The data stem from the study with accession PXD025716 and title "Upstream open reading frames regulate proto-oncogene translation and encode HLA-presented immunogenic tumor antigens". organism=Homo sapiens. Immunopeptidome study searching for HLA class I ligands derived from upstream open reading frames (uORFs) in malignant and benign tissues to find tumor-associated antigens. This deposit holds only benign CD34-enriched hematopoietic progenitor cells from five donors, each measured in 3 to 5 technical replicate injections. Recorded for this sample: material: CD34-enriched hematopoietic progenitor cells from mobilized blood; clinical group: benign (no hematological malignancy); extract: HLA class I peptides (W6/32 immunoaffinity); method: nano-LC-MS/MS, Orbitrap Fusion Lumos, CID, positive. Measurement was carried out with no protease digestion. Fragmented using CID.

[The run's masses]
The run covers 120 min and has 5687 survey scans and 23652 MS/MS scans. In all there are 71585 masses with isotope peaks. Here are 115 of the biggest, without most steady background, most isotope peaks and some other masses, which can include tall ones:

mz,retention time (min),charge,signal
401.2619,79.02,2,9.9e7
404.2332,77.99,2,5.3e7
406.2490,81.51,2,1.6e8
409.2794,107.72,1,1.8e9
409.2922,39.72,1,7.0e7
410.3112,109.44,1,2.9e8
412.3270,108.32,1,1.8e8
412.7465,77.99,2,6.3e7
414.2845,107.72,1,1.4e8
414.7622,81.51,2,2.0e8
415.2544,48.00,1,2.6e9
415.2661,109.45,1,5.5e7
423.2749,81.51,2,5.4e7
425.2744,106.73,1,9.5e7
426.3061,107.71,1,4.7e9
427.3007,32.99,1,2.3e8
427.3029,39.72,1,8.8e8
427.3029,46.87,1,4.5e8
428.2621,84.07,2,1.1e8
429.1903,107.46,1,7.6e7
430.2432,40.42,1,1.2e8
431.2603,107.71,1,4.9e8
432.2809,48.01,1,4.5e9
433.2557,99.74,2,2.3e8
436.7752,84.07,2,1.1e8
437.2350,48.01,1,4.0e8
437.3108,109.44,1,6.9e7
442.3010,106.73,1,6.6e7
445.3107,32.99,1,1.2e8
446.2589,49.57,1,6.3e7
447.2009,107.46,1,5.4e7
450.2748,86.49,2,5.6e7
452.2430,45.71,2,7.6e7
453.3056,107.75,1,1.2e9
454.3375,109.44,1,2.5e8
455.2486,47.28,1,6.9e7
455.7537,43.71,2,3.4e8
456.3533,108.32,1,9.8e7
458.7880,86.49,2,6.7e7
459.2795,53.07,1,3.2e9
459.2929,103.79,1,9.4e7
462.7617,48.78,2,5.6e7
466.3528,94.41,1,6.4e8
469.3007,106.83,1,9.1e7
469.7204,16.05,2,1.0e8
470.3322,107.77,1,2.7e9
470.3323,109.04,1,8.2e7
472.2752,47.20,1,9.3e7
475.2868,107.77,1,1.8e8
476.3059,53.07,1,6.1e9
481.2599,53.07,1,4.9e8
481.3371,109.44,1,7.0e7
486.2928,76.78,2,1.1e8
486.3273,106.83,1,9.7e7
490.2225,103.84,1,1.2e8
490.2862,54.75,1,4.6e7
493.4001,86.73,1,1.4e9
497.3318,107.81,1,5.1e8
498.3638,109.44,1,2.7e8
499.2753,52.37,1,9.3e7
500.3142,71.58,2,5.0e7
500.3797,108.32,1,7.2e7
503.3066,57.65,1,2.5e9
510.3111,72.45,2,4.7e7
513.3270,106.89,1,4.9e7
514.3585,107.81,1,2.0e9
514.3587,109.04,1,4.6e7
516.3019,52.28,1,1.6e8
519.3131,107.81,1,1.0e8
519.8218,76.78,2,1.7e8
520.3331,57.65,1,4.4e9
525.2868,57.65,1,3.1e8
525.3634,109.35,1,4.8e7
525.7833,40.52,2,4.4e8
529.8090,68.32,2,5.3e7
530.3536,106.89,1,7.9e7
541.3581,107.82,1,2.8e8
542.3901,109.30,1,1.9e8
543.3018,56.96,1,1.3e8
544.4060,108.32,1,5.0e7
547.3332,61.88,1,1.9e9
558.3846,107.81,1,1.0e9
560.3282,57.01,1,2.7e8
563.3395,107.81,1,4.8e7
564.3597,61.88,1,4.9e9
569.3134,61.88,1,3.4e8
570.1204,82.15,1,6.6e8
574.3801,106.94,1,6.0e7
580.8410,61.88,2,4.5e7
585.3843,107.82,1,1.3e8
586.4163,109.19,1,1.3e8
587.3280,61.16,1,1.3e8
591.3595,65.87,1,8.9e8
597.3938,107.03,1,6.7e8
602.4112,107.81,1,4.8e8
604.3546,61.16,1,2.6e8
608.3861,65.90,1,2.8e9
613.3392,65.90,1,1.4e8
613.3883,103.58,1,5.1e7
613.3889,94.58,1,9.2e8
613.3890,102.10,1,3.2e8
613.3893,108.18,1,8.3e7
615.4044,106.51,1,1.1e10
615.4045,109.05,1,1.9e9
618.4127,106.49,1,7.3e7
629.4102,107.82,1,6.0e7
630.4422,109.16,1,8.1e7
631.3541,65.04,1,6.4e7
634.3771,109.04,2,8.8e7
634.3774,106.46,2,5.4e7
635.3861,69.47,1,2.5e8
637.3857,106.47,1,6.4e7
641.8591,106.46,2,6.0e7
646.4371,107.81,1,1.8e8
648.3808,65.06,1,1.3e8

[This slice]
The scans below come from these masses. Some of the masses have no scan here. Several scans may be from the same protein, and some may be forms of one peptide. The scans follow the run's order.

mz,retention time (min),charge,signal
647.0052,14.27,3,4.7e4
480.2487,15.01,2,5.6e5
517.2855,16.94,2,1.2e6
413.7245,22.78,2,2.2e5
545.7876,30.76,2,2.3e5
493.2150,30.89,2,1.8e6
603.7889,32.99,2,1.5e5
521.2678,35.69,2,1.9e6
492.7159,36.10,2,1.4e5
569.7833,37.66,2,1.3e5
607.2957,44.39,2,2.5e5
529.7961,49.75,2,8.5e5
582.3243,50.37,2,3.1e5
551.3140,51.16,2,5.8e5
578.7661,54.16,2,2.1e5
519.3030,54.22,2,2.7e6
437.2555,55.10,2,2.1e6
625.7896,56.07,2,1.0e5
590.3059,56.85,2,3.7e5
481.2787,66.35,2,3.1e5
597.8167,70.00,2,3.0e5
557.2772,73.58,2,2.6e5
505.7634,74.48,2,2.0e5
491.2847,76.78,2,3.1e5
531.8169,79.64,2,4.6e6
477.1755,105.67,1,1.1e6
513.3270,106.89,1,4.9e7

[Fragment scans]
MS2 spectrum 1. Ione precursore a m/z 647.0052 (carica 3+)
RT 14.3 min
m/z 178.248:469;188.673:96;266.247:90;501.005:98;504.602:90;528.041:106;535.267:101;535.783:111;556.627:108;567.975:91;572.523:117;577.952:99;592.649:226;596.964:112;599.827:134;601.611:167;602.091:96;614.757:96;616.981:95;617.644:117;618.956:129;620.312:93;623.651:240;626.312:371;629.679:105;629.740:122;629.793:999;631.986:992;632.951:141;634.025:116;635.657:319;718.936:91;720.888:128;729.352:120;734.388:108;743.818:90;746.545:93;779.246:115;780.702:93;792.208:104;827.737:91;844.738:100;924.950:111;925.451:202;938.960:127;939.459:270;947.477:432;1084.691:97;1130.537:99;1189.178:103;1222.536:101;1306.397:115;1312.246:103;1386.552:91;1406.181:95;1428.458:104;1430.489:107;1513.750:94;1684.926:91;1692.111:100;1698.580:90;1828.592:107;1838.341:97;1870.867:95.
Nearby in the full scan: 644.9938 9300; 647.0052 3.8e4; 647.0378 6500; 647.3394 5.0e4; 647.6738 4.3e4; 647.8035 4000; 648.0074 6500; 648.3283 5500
Peak annotations: none
Proposed peptide: no reliable match

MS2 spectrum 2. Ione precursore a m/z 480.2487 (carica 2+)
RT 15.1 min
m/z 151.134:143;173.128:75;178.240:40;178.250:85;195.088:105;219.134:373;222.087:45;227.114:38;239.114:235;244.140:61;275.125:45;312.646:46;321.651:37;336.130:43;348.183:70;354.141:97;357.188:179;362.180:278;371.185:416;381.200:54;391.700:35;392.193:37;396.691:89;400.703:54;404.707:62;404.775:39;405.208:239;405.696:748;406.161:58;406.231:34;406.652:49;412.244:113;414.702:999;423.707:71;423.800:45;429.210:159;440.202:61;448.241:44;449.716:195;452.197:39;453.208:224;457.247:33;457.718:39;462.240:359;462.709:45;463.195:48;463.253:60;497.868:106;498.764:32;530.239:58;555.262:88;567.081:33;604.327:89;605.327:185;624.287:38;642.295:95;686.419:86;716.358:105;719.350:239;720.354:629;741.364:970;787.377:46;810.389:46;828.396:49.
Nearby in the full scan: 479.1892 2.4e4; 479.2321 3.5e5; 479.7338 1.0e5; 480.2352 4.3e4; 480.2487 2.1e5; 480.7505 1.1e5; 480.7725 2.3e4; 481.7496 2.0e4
Peak annotations:
  219.134 y2 +SL
  716.358 y7
  244.140 b2 +SR
  381.200 b3 +H
  555.262 b5 +SS
  642.295 b6 +S
  321.651 b6++
  741.364 b7 +V
  371.185 b7++
  828.396 b8 +S
  414.702 b8++
  227.114 b2-NH3
  624.287 b6-H2O
  312.646 b6-H2O++
  362.180 b7-H2O++
  810.389 b8-H2O
  405.696 b8-H2O++
Proposed peptide: SRHSSSVSL
How sure: very high
Competing matches: nothing close
From: SLAIN motif-containing protein 1 (SLAIN1, Q8ND83)

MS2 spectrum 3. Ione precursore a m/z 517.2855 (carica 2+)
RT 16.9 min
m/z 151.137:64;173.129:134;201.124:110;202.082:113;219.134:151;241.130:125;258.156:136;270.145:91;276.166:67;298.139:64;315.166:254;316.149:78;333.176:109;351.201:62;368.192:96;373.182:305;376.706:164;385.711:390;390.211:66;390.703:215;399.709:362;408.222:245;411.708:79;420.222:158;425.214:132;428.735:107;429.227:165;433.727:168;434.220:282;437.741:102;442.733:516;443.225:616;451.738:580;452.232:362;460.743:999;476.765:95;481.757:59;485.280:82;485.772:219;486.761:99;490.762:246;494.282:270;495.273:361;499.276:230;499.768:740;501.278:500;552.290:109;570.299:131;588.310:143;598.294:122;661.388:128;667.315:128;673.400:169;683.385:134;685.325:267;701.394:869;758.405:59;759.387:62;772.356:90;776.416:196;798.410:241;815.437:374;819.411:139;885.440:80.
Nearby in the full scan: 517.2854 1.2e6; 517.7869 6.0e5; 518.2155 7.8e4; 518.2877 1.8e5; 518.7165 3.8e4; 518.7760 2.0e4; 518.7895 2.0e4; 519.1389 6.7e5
Peak annotations:
  219.134 y2 +SL
  333.176 y3 +N
  661.388 y6 +KSI
  776.416 y7 +D
  258.156 b2 +TR
  373.182 b3 +D
  501.278 b4 +K
  588.310 b5 +S
  701.394 b6 +I
  351.201 b6++
  815.437 b7 +N
  408.222 b7++
  451.738 b8++ +S
  201.124 y2-H2O
  315.166 y3-H2O
  316.149 y3-NH3
  758.405 y7-H2O
  759.387 y7-NH3
  241.130 b2-NH3
  570.299 b5-H2O
  683.385 b6-H2O
  798.410 b7-NH3
  399.709 b7-NH3++
  885.440 b8-NH3
  442.733 b8-H2O++
  443.225 b8-NH3++
  673.400 a6
  202.082 internal NS
Proposed peptide: TRDKSINSL
How sure: very high
Competing matches: nothing close
From: Antiviral innate immune response effector IFIT1 (IFIT1, P09914)

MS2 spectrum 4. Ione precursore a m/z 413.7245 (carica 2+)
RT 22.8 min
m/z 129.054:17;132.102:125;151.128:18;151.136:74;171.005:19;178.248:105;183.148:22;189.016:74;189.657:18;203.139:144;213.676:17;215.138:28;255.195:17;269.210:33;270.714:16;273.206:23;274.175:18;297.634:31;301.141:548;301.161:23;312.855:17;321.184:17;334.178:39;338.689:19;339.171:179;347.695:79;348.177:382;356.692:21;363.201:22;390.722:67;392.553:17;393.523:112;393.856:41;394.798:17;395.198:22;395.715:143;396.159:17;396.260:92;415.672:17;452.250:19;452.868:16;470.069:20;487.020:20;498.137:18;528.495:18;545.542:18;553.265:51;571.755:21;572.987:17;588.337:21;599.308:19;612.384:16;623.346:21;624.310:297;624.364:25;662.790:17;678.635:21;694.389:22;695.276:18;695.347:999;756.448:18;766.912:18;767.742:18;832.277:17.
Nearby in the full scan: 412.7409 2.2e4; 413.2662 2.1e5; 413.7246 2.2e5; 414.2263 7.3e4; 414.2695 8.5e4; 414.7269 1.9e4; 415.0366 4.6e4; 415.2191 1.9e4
Peak annotations:
  132.102 y1 +L
  203.139 y2 +A
  274.175 y3 +A
  588.337 y7
  363.201 y8++ +H
  624.310 b7
  695.347 b8 +A
  348.177 b8++
  339.171 b8-H2O++
Proposed peptide: THVGSAAAL
How sure: very high
Competing matches: nothing close
From: 2-oxoisovalerate dehydrogenase subunit alpha, mitochondrial (BCKDHA, P12694)

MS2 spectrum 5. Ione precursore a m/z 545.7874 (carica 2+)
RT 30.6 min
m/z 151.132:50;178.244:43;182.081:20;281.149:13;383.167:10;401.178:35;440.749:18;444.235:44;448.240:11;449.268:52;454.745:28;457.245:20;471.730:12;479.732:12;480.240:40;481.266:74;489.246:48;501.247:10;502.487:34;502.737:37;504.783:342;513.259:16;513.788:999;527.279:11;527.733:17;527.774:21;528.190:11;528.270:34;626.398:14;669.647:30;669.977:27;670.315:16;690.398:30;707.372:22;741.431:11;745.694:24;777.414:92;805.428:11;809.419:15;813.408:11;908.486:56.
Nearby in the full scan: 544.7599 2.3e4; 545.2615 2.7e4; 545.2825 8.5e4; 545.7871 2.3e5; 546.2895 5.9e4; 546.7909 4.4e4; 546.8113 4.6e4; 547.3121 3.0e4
Peak annotations:
  690.398 y6
  805.428 y7 +D
  481.266 y8++ +R
  401.178 b3 +ERD
  480.240 b8++
  626.398 y6-CH4SO
  449.268 y8-CH4SO++
  383.167 b3-H2O
  471.730 b8-NH3++
  513.788 parent-CH4SO++
Proposed peptide: ERDRAM(+15.99)LAL
How sure: high
Competing matches: nothing close
From: Protein OS-9 (OS9, Q13438)

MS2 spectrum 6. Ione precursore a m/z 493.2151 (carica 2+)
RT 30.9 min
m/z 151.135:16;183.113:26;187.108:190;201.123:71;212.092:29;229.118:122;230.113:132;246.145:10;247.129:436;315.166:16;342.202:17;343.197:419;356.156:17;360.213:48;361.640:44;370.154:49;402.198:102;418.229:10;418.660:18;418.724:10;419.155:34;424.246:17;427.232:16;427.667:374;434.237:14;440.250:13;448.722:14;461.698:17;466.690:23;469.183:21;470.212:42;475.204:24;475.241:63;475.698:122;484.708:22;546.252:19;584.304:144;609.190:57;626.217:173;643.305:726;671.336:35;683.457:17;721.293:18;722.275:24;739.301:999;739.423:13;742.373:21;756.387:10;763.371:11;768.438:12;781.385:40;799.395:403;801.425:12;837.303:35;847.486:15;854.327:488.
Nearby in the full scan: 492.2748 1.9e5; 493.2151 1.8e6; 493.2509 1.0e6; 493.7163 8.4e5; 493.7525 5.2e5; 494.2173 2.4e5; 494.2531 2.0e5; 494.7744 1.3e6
Peak annotations:
  247.129 y2 +DL
  360.213 y3 +I
  626.217 b6
  739.301 b7 +I
  370.154 b7++
  854.327 b8 +D
  427.667 b8++
  229.118 y2-H2O
  342.202 y3-H2O
  609.190 b6-NH3
  721.293 b7-H2O
  722.275 b7-NH3
  361.640 b7-NH3++
  837.303 b8-NH3
  418.660 b8-H2O++
  419.155 b8-NH3++
Proposed peptide: SHDDGNIDL
How sure: high
Competing matches: nothing close
From: Protein SON (SON, P18583)
Probably co-isolated: TQLPGSSQPA [z=2] - y2 187.108, b2 230.113, y3 315.166, b3 343.197, y4 402.198, b4 440.250, y6 546.252, b6 584.304, y7 643.305, b7 671.336, y8 756.387, b8 799.395

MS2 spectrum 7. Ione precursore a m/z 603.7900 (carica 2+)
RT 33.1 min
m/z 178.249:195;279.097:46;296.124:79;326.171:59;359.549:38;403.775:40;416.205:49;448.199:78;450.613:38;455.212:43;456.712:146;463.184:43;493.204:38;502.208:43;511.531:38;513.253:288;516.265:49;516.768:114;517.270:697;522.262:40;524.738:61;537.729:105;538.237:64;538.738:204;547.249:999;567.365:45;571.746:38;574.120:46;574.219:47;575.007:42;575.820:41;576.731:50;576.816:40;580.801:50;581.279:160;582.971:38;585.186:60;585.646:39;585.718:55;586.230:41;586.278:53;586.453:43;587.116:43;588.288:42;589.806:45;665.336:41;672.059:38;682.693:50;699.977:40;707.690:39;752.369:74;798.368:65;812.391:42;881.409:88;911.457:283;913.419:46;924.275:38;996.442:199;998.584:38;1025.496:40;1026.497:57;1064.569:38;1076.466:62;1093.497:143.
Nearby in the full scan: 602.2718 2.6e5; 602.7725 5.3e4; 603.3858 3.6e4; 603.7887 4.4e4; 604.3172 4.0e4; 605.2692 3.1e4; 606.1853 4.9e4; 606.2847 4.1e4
Peak annotations:
  296.124 y2 +NY
  665.336 y5 +RNV
  752.369 y6 +S
  881.409 y7 +E
  996.442 y8 +D
  1093.497 y9 +P
  547.249 y9++
  326.171 b3 +IPD
  455.212 b4 +E
  812.391 b7 +SRN
  911.457 b8 +V
  1025.496 b9 +N
  513.253 b9++
  279.097 y2-NH3
  1076.466 y9-NH3
  538.738 y9-NH3++
Proposed peptide: IPDESRNVNY
How sure: very high
Competing matches: nothing close
From: Dedicator of cytokinesis protein 11 (DOCK11, Q5JSL3)

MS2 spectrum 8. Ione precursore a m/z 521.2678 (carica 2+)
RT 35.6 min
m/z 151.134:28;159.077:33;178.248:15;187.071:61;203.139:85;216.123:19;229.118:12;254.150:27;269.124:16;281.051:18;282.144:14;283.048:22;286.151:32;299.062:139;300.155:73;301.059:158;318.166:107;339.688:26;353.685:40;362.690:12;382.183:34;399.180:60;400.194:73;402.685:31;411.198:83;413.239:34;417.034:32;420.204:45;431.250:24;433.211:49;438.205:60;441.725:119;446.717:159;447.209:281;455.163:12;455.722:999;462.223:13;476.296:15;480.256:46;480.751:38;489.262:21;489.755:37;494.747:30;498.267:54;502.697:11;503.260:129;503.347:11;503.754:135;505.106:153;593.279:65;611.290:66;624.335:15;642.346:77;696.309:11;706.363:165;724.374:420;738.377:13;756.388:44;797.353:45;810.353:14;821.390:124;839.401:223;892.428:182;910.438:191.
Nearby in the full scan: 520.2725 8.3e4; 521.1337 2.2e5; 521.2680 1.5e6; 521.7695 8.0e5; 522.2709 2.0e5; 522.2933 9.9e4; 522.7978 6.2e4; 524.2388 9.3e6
Peak annotations:
  203.139 y2 +AL
  318.166 y3 +D
  431.250 y4 +I
  642.346 y6 +PN
  756.388 y7 +N
  286.151 b2 +ER
  400.194 b3 +N
  611.290 b5 +PN
  724.374 b6 +I
  362.690 b6++
  839.401 b7 +D
  420.204 b7++
  910.438 b8 +A
  455.722 b8++
  300.155 y3-H2O
  413.239 y4-H2O
  624.335 y6-H2O
  738.377 y7-H2O
  269.124 b2-NH3
  382.183 b3-H2O
  593.279 b5-H2O
  706.363 b6-H2O
  353.685 b6-H2O++
  821.390 b7-H2O
  411.198 b7-H2O++
  892.428 b8-H2O
  446.717 b8-H2O++
  447.209 b8-NH3++
  159.077 internal DA-CO
  187.071 internal DA
  229.118 internal ID
Proposed peptide: ERNPNIDAL
How sure: very high
Competing matches: nothing close
From: Microtubule-actin cross-linking factor 1, isoforms 1/2/3/4/5 (MACF1, Q9UPN3)

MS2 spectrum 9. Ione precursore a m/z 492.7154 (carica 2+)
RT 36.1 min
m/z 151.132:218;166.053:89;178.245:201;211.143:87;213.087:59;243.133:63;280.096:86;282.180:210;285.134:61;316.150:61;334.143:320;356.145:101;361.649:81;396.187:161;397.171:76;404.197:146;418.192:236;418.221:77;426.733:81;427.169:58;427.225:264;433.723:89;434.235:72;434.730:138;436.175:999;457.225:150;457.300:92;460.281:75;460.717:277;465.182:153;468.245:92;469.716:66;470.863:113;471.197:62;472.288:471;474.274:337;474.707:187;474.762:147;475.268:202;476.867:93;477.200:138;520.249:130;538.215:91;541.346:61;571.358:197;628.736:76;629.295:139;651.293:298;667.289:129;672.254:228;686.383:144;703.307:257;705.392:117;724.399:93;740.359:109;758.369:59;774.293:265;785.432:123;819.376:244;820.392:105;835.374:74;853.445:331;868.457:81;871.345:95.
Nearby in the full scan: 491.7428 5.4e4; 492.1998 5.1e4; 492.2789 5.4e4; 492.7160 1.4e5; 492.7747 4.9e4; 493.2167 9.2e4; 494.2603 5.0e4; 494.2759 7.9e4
Peak annotations:
  166.053 y1 +M(+15.99)
  334.143 y3 +PA
  465.182 y4 +M
  774.293 y7 +DGH
  871.345 y8 +P
  436.175 y8++
  211.143 b2 +LP
  520.249 b5 +DGH
  651.293 b6 +M
  819.376 b8 +PA
  427.169 y8-H2O++
  460.717 parent-CH4SO++
Proposed peptide: LPDGHMPAM(+15.99)
How sure: high
Competing matches: LPDGHM(+15.99)PAM [very low]
Positional isomers that this scan does not fully resolve.
From: Actin-binding LIM protein 1 (ABLIM1, O14639)

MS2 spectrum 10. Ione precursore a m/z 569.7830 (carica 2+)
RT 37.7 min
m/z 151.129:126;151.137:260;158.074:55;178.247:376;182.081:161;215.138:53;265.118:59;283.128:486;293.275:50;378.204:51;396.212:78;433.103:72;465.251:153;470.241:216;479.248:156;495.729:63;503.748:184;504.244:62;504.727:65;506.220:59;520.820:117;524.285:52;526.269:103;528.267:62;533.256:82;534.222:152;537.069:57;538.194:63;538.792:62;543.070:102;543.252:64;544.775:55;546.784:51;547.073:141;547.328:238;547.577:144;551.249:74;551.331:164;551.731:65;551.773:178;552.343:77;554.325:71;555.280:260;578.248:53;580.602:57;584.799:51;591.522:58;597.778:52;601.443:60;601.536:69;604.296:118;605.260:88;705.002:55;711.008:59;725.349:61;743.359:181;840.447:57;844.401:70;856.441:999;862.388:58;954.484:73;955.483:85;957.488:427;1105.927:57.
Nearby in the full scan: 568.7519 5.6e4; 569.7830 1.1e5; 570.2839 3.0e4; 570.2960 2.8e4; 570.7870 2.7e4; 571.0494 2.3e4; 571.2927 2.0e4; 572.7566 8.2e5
Peak annotations:
  182.081 y1 +Y
  283.128 y2 +T
  396.212 y3 +I
  954.484 y8
  526.269 y9++ +P
  743.359 b7
  856.441 b8 +I
  957.488 b9 +T
  479.248 b9++
  265.118 y2-H2O
  378.204 y3-H2O
  725.349 b7-H2O
  470.241 b9-H2O++
  955.483 y8 13C
Proposed peptide: SPDEKSVITY
How sure: high
Competing matches: nothing close
From: Microtubule-actin cross-linking factor 1, isoforms 1/2/3/4/5 (MACF1, Q9UPN3) (or a close relative)

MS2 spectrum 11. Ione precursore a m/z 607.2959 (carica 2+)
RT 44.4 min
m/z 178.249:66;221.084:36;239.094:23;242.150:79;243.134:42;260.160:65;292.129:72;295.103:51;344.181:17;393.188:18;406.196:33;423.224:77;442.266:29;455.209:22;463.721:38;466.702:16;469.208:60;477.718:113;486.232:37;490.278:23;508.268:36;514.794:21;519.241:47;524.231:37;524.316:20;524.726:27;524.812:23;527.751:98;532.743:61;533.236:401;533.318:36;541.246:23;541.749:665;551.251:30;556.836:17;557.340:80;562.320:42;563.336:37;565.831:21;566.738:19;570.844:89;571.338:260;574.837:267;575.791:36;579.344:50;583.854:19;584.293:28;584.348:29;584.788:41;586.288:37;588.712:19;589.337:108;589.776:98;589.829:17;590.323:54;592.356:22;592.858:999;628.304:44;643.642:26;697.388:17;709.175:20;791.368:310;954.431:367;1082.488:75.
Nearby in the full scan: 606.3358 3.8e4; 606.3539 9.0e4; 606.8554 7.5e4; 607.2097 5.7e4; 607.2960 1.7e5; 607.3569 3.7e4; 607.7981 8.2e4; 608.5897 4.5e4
Peak annotations:
  260.160 y2 +QL
  423.224 y3 +Y
  586.288 y4 +Y
  628.304 b5
  791.368 b6 +Y
  954.431 b7 +Y
  477.718 b7++
  1082.488 b8 +Q
  541.749 b8++
  242.150 y2-H2O
  243.134 y2-NH3
  406.196 y3-NH3
  469.208 b7-NH3++
  532.743 b8-H2O++
  533.236 b8-NH3++
  292.129 internal YQ
Proposed peptide: LRDENYYQL
How sure: very high
Competing matches: nothing close
From: Microtubule-actin cross-linking factor 1, isoforms 1/2/3/4/5 (MACF1, Q9UPN3)

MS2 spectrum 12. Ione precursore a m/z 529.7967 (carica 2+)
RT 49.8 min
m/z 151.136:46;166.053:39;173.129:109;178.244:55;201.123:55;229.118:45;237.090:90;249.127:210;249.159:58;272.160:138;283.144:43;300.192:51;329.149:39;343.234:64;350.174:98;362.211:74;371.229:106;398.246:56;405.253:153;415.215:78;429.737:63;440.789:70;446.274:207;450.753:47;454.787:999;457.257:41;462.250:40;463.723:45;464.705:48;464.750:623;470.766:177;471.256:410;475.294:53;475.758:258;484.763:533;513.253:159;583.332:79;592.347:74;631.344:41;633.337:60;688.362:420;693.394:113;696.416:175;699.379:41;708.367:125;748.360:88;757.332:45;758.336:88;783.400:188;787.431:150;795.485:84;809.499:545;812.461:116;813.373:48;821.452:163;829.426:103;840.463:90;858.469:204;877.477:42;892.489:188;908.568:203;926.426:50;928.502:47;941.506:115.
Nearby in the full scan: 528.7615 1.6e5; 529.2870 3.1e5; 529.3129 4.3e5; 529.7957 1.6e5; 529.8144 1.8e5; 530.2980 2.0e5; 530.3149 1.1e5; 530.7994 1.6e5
Peak annotations:
  631.344 y5
  688.362 y6 +G
  787.431 y7 +V
  858.469 y8 +A
  429.737 y8++
  201.123 b2 +SL
  272.160 b3 +A
  371.229 b4 +V
  699.379 b7 +GDR
  812.461 b8 +L
  941.506 b9 +E
  471.256 b9++
  229.118 y2-H2O
  840.463 y8-H2O
  462.250 b9-H2O++
  173.129 a2
  343.234 a4
Proposed peptide: SLAVGDRLEV
How sure: very high
Competing matches: nothing close
From: Protein THEMIS2 (THEMIS2, Q5TEJ8)

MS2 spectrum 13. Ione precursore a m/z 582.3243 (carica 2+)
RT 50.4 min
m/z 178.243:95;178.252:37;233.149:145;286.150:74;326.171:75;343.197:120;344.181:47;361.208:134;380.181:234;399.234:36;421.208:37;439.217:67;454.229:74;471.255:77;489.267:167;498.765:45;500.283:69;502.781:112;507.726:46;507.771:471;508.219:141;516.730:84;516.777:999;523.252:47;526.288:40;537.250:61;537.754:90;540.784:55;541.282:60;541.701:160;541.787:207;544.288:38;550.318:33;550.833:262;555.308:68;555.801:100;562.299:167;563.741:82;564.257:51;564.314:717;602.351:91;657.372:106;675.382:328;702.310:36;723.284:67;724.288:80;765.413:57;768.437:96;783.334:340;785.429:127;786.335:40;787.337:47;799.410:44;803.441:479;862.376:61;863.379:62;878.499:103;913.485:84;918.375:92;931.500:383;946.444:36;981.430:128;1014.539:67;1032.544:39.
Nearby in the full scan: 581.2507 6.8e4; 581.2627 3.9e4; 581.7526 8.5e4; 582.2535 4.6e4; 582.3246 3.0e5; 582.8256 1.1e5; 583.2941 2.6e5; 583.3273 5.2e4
Peak annotations:
  233.149 y2 +TL
  361.208 y3 +Q
  489.267 y4 +Q
  602.351 y5 +L
  765.413 y6 +Y
  878.499 y7 +L
  286.150 b2 +ER
  399.234 b3 +L
  562.299 b4 +Y
  675.382 b5 +L
  803.441 b6 +Q
  931.500 b7 +Q
  1032.544 b8 +T
  516.777 b8++
  343.197 y3-H2O
  344.181 y3-NH3
  471.255 y4-H2O
  544.288 b4-H2O
  657.372 b5-H2O
  785.429 b6-H2O
  913.485 b7-H2O
  1014.539 b8-H2O
  507.771 b8-H2O++
Proposed peptide: ERLYLQQTL
How sure: very high
Competing matches: nothing close
From: Hypoxia-inducible factor 1-alpha inhibitor (HIF1AN, Q9NWT6)

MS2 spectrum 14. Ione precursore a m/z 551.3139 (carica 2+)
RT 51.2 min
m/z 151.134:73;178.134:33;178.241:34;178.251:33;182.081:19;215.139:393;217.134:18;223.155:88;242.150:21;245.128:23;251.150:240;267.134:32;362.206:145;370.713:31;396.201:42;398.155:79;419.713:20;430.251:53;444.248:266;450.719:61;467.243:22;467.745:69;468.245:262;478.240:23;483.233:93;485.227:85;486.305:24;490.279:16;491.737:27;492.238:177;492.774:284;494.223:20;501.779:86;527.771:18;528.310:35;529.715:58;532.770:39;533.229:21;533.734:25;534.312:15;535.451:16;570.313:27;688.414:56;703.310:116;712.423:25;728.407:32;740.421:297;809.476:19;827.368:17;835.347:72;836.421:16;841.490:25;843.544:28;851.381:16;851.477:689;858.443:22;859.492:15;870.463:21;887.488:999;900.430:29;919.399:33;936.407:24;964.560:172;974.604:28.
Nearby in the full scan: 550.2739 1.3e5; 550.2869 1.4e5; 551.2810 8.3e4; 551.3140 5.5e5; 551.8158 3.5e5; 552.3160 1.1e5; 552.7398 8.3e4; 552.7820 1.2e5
Peak annotations:
  215.139 y2 +PV
  362.206 y3 +F
  688.414 y6 +RGI
  851.477 y7 +Y
  964.560 y8 +L
  251.150 b2 +HL
  570.313 b4 +YR
  740.421 b6 +GI
  370.713 b6++
  887.488 b7 +F
  444.248 b7++
  492.774 b8++ +P
  396.201 b3-H2O
  870.463 b7-NH3
  223.155 a2
  712.423 a6
  859.492 a7
  217.134 internal FP-CO
  245.128 internal FP
  490.279 internal LYRG
Proposed peptide: HLYRGIFPV
How sure: very high
Competing matches: nothing close
From: Pyruvate kinase PKM (PKM, P14618)

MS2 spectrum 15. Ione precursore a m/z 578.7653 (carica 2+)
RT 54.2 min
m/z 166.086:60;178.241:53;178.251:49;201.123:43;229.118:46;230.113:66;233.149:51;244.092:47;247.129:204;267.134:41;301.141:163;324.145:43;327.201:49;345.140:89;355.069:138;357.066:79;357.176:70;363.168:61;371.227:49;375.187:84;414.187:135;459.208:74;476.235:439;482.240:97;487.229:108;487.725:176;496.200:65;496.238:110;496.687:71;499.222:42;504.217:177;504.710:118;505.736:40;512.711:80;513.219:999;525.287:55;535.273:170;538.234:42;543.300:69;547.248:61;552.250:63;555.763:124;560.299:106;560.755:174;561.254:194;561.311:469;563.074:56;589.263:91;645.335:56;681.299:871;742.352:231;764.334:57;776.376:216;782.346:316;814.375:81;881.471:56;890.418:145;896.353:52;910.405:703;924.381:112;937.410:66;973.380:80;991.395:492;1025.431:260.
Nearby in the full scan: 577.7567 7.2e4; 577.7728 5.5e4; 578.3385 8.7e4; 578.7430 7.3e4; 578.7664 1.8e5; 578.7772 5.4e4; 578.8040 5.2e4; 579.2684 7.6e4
Peak annotations:
  247.129 y2 +DL
  375.187 y3 +Q
  476.235 y4 +T
  324.145 b2 +WH
  681.299 b5 +EDI
  782.346 b6 +T
  910.405 b7 +Q
  1025.431 b8 +D
  513.219 b8++
  229.118 y2-H2O
  357.176 y3-H2O
  459.208 y4-NH3
  764.334 b6-H2O
  504.217 b8-H2O++
  504.710 b8-NH3++
  230.113 internal TQ
  244.092 internal QD
  345.140 internal TQD
Proposed peptide: WHEDITQDL
How sure: very high
Competing matches: nothing close
From: Histone acetyltransferase p300 (EP300, Q09472)

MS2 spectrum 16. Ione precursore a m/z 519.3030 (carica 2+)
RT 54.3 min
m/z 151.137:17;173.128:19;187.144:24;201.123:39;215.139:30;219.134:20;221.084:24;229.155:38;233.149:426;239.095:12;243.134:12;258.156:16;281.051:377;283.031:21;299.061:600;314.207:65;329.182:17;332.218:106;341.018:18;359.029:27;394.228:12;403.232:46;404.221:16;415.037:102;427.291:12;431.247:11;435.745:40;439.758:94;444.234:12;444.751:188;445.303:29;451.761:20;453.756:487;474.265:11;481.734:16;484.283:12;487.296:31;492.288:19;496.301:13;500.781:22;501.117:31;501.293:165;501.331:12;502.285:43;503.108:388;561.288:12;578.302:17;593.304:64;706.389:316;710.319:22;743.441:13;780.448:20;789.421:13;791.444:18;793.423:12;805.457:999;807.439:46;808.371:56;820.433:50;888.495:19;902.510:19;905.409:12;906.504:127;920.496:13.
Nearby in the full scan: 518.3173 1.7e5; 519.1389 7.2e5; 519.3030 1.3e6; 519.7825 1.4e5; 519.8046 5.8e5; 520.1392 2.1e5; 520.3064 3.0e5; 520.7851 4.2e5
Peak annotations:
  233.149 y2 +TL
  332.218 y3 +V
  445.303 y4 +L
  780.448 y7 +YTA
  258.156 b2 +TR
  593.304 b5 +YTA
  706.389 b6 +L
  805.457 b7 +V
  403.232 b7++
  906.504 b8 +T
  453.756 b8++
  215.139 y2-H2O
  314.207 y3-H2O
  427.291 y4-H2O
  394.228 b7-H2O++
  888.495 b8-H2O
  444.751 b8-H2O++
  173.128 internal VT-CO
  201.123 internal VT
Proposed peptide: TRYTALVTL
How sure: very high
Competing matches: nothing close
From: Microtubule-actin cross-linking factor 1, isoforms 1/2/3/4/5 (MACF1, Q9UPN3) (or a close relative)

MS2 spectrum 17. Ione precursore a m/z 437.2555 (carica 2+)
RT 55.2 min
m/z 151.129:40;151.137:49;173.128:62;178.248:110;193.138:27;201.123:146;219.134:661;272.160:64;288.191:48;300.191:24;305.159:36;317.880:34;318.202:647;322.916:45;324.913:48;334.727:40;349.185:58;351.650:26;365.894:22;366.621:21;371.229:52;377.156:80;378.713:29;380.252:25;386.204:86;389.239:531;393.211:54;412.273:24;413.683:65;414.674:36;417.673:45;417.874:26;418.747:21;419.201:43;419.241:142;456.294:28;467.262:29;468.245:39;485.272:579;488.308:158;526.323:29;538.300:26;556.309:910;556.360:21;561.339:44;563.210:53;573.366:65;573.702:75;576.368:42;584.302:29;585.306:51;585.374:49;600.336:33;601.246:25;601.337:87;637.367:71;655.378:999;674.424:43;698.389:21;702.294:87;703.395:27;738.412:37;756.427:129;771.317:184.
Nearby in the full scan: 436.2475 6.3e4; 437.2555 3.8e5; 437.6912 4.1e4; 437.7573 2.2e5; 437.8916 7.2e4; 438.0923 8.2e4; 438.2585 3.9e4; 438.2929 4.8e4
Peak annotations:
  219.134 y2 +TV
  318.202 y3 +V
  389.239 y4 +A
  488.308 y5 +V
  703.395 y7 +SQ
  386.204 b4
  485.272 b5 +V
  556.309 b6 +A
  655.378 b7 +V
  756.427 b8 +T
  201.123 y2-H2O
  300.191 y3-H2O
  371.229 y4-H2O
  467.262 b5-H2O
  468.245 b5-NH3
  538.300 b6-H2O
  637.367 b7-H2O
  738.412 b8-H2O
Proposed peptide: GLSQVAVTV
How sure: very high
Competing matches: nothing close
From: DISP complex protein LRCH3 (LRCH3, Q96II8)
Probably co-isolated: GLTPSQIGV [z=2] - b3 272.160, y3 288.191, b6 584.302, y6 600.336

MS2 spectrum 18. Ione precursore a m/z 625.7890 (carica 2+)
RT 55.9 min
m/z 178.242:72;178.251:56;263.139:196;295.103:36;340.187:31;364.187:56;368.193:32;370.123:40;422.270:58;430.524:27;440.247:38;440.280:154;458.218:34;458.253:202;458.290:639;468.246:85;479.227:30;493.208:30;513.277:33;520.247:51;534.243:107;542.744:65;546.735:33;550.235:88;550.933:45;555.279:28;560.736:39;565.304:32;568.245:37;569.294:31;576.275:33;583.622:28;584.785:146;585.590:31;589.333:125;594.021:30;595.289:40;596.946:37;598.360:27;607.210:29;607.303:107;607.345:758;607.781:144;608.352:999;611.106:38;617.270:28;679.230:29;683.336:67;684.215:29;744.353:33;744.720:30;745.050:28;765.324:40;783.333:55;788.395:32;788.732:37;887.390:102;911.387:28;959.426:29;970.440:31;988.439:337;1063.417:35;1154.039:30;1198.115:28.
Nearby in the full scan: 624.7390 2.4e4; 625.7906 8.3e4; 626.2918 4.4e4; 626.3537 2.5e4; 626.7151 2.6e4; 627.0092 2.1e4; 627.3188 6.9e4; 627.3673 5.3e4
Peak annotations:
  263.139 y2 +PF
  364.187 y3 +T
  568.245 y5 +GM(+15.99)
  783.333 y7 +SQ
  911.387 y9 +GA
  340.187 b3 +LPE
  468.246 b5 +GA
  555.279 b6 +S
  683.336 b7 +Q
  887.390 b9 +GM(+15.99)
  988.439 b10 +T
  493.208 y4-H2O
  550.235 y5-H2O
  765.324 y7-H2O
  440.247 a5
  617.270 parent-NH3++
Proposed peptide: LPEGASQGM(+15.99)TPF
How sure: very high
Competing matches: nothing close
From: Microtubule-actin cross-linking factor 1, isoforms 1/2/3/4/5 (MACF1, Q9UPN3)

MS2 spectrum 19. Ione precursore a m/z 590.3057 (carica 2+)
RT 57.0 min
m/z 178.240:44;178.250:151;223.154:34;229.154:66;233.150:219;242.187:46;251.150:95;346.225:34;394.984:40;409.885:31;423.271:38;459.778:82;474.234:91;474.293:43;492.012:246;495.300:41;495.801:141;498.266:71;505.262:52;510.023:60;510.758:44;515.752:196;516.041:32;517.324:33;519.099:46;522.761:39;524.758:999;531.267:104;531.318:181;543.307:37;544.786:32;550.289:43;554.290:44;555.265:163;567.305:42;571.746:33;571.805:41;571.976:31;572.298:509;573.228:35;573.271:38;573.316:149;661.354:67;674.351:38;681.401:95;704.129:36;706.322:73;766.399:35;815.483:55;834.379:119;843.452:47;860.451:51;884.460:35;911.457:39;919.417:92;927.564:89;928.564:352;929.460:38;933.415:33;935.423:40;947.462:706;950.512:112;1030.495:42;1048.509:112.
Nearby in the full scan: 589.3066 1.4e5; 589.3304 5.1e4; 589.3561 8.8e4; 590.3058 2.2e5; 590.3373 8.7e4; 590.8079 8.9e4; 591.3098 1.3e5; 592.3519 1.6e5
Peak annotations:
  233.150 y2 +TL
  474.293 y4 +QI
  766.399 y6 +YE
  929.460 y7 +Y
  251.150 b2 +IH
  706.322 b5 +YYE
  834.379 b6 +Q
  947.462 b7 +I
  474.234 b7++
  1048.509 b8 +T
  524.758 b8++
  911.457 y7-H2O
  1030.495 b8-H2O
  515.752 b8-H2O++
  223.154 a2
Proposed peptide: IHYYEQITL
How sure: very high
Competing matches: nothing close
From: CMP-N-acetylneuraminate-beta-galactosamide-alpha-2,3-sialyltransferase 4 (ST3GAL4, Q11206)

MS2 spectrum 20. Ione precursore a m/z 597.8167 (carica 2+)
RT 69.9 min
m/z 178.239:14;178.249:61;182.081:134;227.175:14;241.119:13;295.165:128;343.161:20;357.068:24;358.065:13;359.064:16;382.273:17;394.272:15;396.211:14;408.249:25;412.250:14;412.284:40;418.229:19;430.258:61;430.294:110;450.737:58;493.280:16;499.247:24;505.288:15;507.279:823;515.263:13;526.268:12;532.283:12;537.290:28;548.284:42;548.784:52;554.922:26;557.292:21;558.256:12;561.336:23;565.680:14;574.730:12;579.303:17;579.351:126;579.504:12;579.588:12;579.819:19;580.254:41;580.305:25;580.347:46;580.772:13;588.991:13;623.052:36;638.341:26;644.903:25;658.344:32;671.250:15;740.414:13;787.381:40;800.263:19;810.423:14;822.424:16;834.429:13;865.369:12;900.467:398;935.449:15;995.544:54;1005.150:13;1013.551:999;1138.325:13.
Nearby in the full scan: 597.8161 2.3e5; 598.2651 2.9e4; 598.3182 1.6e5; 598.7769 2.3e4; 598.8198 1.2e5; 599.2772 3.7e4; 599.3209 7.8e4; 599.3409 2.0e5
Peak annotations:
  182.081 y1 +Y
  295.165 y2 +I
  408.249 y3 +I
  537.290 y4 +E
  638.341 y5 +T
  810.423 y7 +TA
  557.292 b6
  658.344 b7 +T
  787.381 b8 +E
  900.467 b9 +I
  1013.551 b10 +I
  995.544 b10-H2O
  227.175 internal II
Proposed peptide: SPSLTATEIIY
How sure: very high
Competing matches: nothing close
From: Cell adhesion molecule CEACAM1 (CEACAM1, P13688)

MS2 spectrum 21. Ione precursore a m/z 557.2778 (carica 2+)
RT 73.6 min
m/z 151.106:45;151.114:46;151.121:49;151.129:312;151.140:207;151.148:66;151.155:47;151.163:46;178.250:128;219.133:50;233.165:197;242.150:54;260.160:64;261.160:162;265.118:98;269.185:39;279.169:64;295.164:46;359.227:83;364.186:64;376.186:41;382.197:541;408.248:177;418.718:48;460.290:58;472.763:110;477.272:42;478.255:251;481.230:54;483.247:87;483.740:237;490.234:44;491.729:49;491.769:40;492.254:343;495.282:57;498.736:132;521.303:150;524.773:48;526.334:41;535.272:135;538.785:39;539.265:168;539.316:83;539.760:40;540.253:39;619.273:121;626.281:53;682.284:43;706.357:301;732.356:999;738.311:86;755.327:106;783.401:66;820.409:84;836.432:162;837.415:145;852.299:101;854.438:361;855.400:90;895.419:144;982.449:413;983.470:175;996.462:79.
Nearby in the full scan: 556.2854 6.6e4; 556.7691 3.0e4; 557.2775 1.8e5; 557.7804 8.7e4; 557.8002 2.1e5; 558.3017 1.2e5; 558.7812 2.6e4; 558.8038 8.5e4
Peak annotations:
  219.133 y2 +TV
  382.197 y3 +Y
  495.282 y4 +I
  490.234 b4
  619.273 b5 +E
  732.356 b6 +I
  895.419 b7 +Y
  996.462 b8 +T
  364.186 y3-H2O
  477.272 y4-H2O
  820.409 y7-H2O
Proposed peptide: FQVDEIYTV
How sure: low
Competing matches: KM(+15.99)DEVLYSI [very low]
Different peptides fit this precursor.
From: GTP-binding protein 2 (GTPBP2, Q9BX10), if the peptide is right
Probably co-isolated: FLYSDEVQI [z=2] - y2 260.160, b2 261.160, y3 359.227, b5 626.281, b6 755.327, b8 982.449

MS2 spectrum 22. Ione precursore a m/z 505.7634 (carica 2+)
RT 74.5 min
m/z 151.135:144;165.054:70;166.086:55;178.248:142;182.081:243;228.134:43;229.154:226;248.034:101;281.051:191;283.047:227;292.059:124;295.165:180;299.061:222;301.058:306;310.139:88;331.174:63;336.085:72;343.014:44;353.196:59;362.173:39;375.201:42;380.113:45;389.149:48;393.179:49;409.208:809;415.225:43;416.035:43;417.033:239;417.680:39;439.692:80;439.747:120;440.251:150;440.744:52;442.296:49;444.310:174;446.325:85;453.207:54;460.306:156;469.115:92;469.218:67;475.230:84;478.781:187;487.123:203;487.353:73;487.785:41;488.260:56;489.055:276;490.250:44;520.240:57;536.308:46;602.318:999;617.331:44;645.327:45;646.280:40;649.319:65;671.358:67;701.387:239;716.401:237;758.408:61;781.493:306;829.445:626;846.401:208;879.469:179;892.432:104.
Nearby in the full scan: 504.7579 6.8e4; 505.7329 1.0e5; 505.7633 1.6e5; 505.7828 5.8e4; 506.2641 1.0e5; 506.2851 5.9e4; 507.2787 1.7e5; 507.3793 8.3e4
Peak annotations:
  182.081 y1 +Y
  310.139 y3 +GA
  409.208 y4 +V
  602.318 b5
  701.387 b6 +V
  758.408 b7 +G
  829.445 b8 +A
  228.134 internal VGA
Proposed peptide: YPDLIVGAY
How sure: very high
Competing matches: nothing close
From: Integrin alpha-IIb (ITGA2B, P08514)

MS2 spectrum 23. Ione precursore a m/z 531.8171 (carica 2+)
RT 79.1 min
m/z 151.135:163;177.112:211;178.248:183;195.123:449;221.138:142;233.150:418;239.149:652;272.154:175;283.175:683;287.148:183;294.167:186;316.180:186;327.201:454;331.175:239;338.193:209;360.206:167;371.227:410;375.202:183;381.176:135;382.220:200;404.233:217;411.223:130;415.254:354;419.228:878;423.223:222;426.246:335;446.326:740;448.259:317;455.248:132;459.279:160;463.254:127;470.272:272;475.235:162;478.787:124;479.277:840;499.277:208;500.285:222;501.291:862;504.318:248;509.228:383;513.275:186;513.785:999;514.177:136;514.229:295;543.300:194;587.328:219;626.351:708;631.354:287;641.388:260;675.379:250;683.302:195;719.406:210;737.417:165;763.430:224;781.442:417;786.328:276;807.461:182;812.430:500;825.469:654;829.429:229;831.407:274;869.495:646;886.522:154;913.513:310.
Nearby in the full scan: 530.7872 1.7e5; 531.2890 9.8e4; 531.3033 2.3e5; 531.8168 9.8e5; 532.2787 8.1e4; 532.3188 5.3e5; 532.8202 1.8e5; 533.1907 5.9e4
Peak annotations: none
Proposed peptide: not identified

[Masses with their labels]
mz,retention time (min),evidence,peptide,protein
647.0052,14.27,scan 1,unknown,-
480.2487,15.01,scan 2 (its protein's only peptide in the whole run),SRHSSSVSL,SLAIN1 (rests on one peptide)
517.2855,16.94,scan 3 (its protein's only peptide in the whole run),TRDKSINSL,IFIT1 (rests on one peptide)
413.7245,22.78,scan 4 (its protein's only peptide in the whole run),THVGSAAAL,BCKDHA (rests on one peptide)
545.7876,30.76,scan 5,ERDRAM(+15.99)LAL,OS9
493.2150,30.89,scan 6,SHDDGNIDL,SON
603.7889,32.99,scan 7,IPDESRNVNY,DOCK11
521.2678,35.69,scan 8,ERNPNIDAL,MACF1
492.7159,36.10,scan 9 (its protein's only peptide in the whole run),LPDGHMPAM(+15.99) (site uncertain),ABLIM1 (rests on one peptide)
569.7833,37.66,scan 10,SPDEKSVITY,MACF1 (or a close relative)
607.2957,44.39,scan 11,LRDENYYQL,MACF1
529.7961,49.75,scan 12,SLAVGDRLEV,THEMIS2
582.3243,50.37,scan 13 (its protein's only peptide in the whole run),ERLYLQQTL,HIF1AN (rests on one peptide)
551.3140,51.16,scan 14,HLYRGIFPV,PKM
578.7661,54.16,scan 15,WHEDITQDL,EP300
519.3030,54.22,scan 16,TRYTALVTL,MACF1 (or a close relative)
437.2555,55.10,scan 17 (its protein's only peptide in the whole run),GLSQVAVTV,LRCH3 (rests on one peptide)
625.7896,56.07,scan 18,LPEGASQGM(+15.99)TPF,MACF1
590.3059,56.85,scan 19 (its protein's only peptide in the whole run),IHYYEQITL,ST3GAL4 (rests on one peptide)
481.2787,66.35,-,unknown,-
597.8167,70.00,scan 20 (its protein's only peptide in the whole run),SPSLTATEIIY,CEACAM1 (rests on one peptide)
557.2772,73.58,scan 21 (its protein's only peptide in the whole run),FQVDEIYTV (uncertain),"GTPBP2, if the peptide is right (rests on one peptide)"
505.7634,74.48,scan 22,YPDLIVGAY,ITGA2B
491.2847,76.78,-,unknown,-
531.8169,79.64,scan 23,"likely a PEG-type polymer or detergent, one of a series with steps of C2H4O",-
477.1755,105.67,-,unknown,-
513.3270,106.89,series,"likely a PEG-type polymer or detergent, one of a series with steps of C2H4O",-

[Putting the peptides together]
- Scans 8, 10, 11, 16 and 18: 5 peptides of Microtubule-actin cross-linking factor 1, isoforms 1/2/3/4/5 (MACF1, Q9UPN3). These scans cover residues 280-289, 494-502, 1390-1398, 2092-2100 and 7204-7215 of its 7388 residues. 2 of the peptides could also come from a close relative.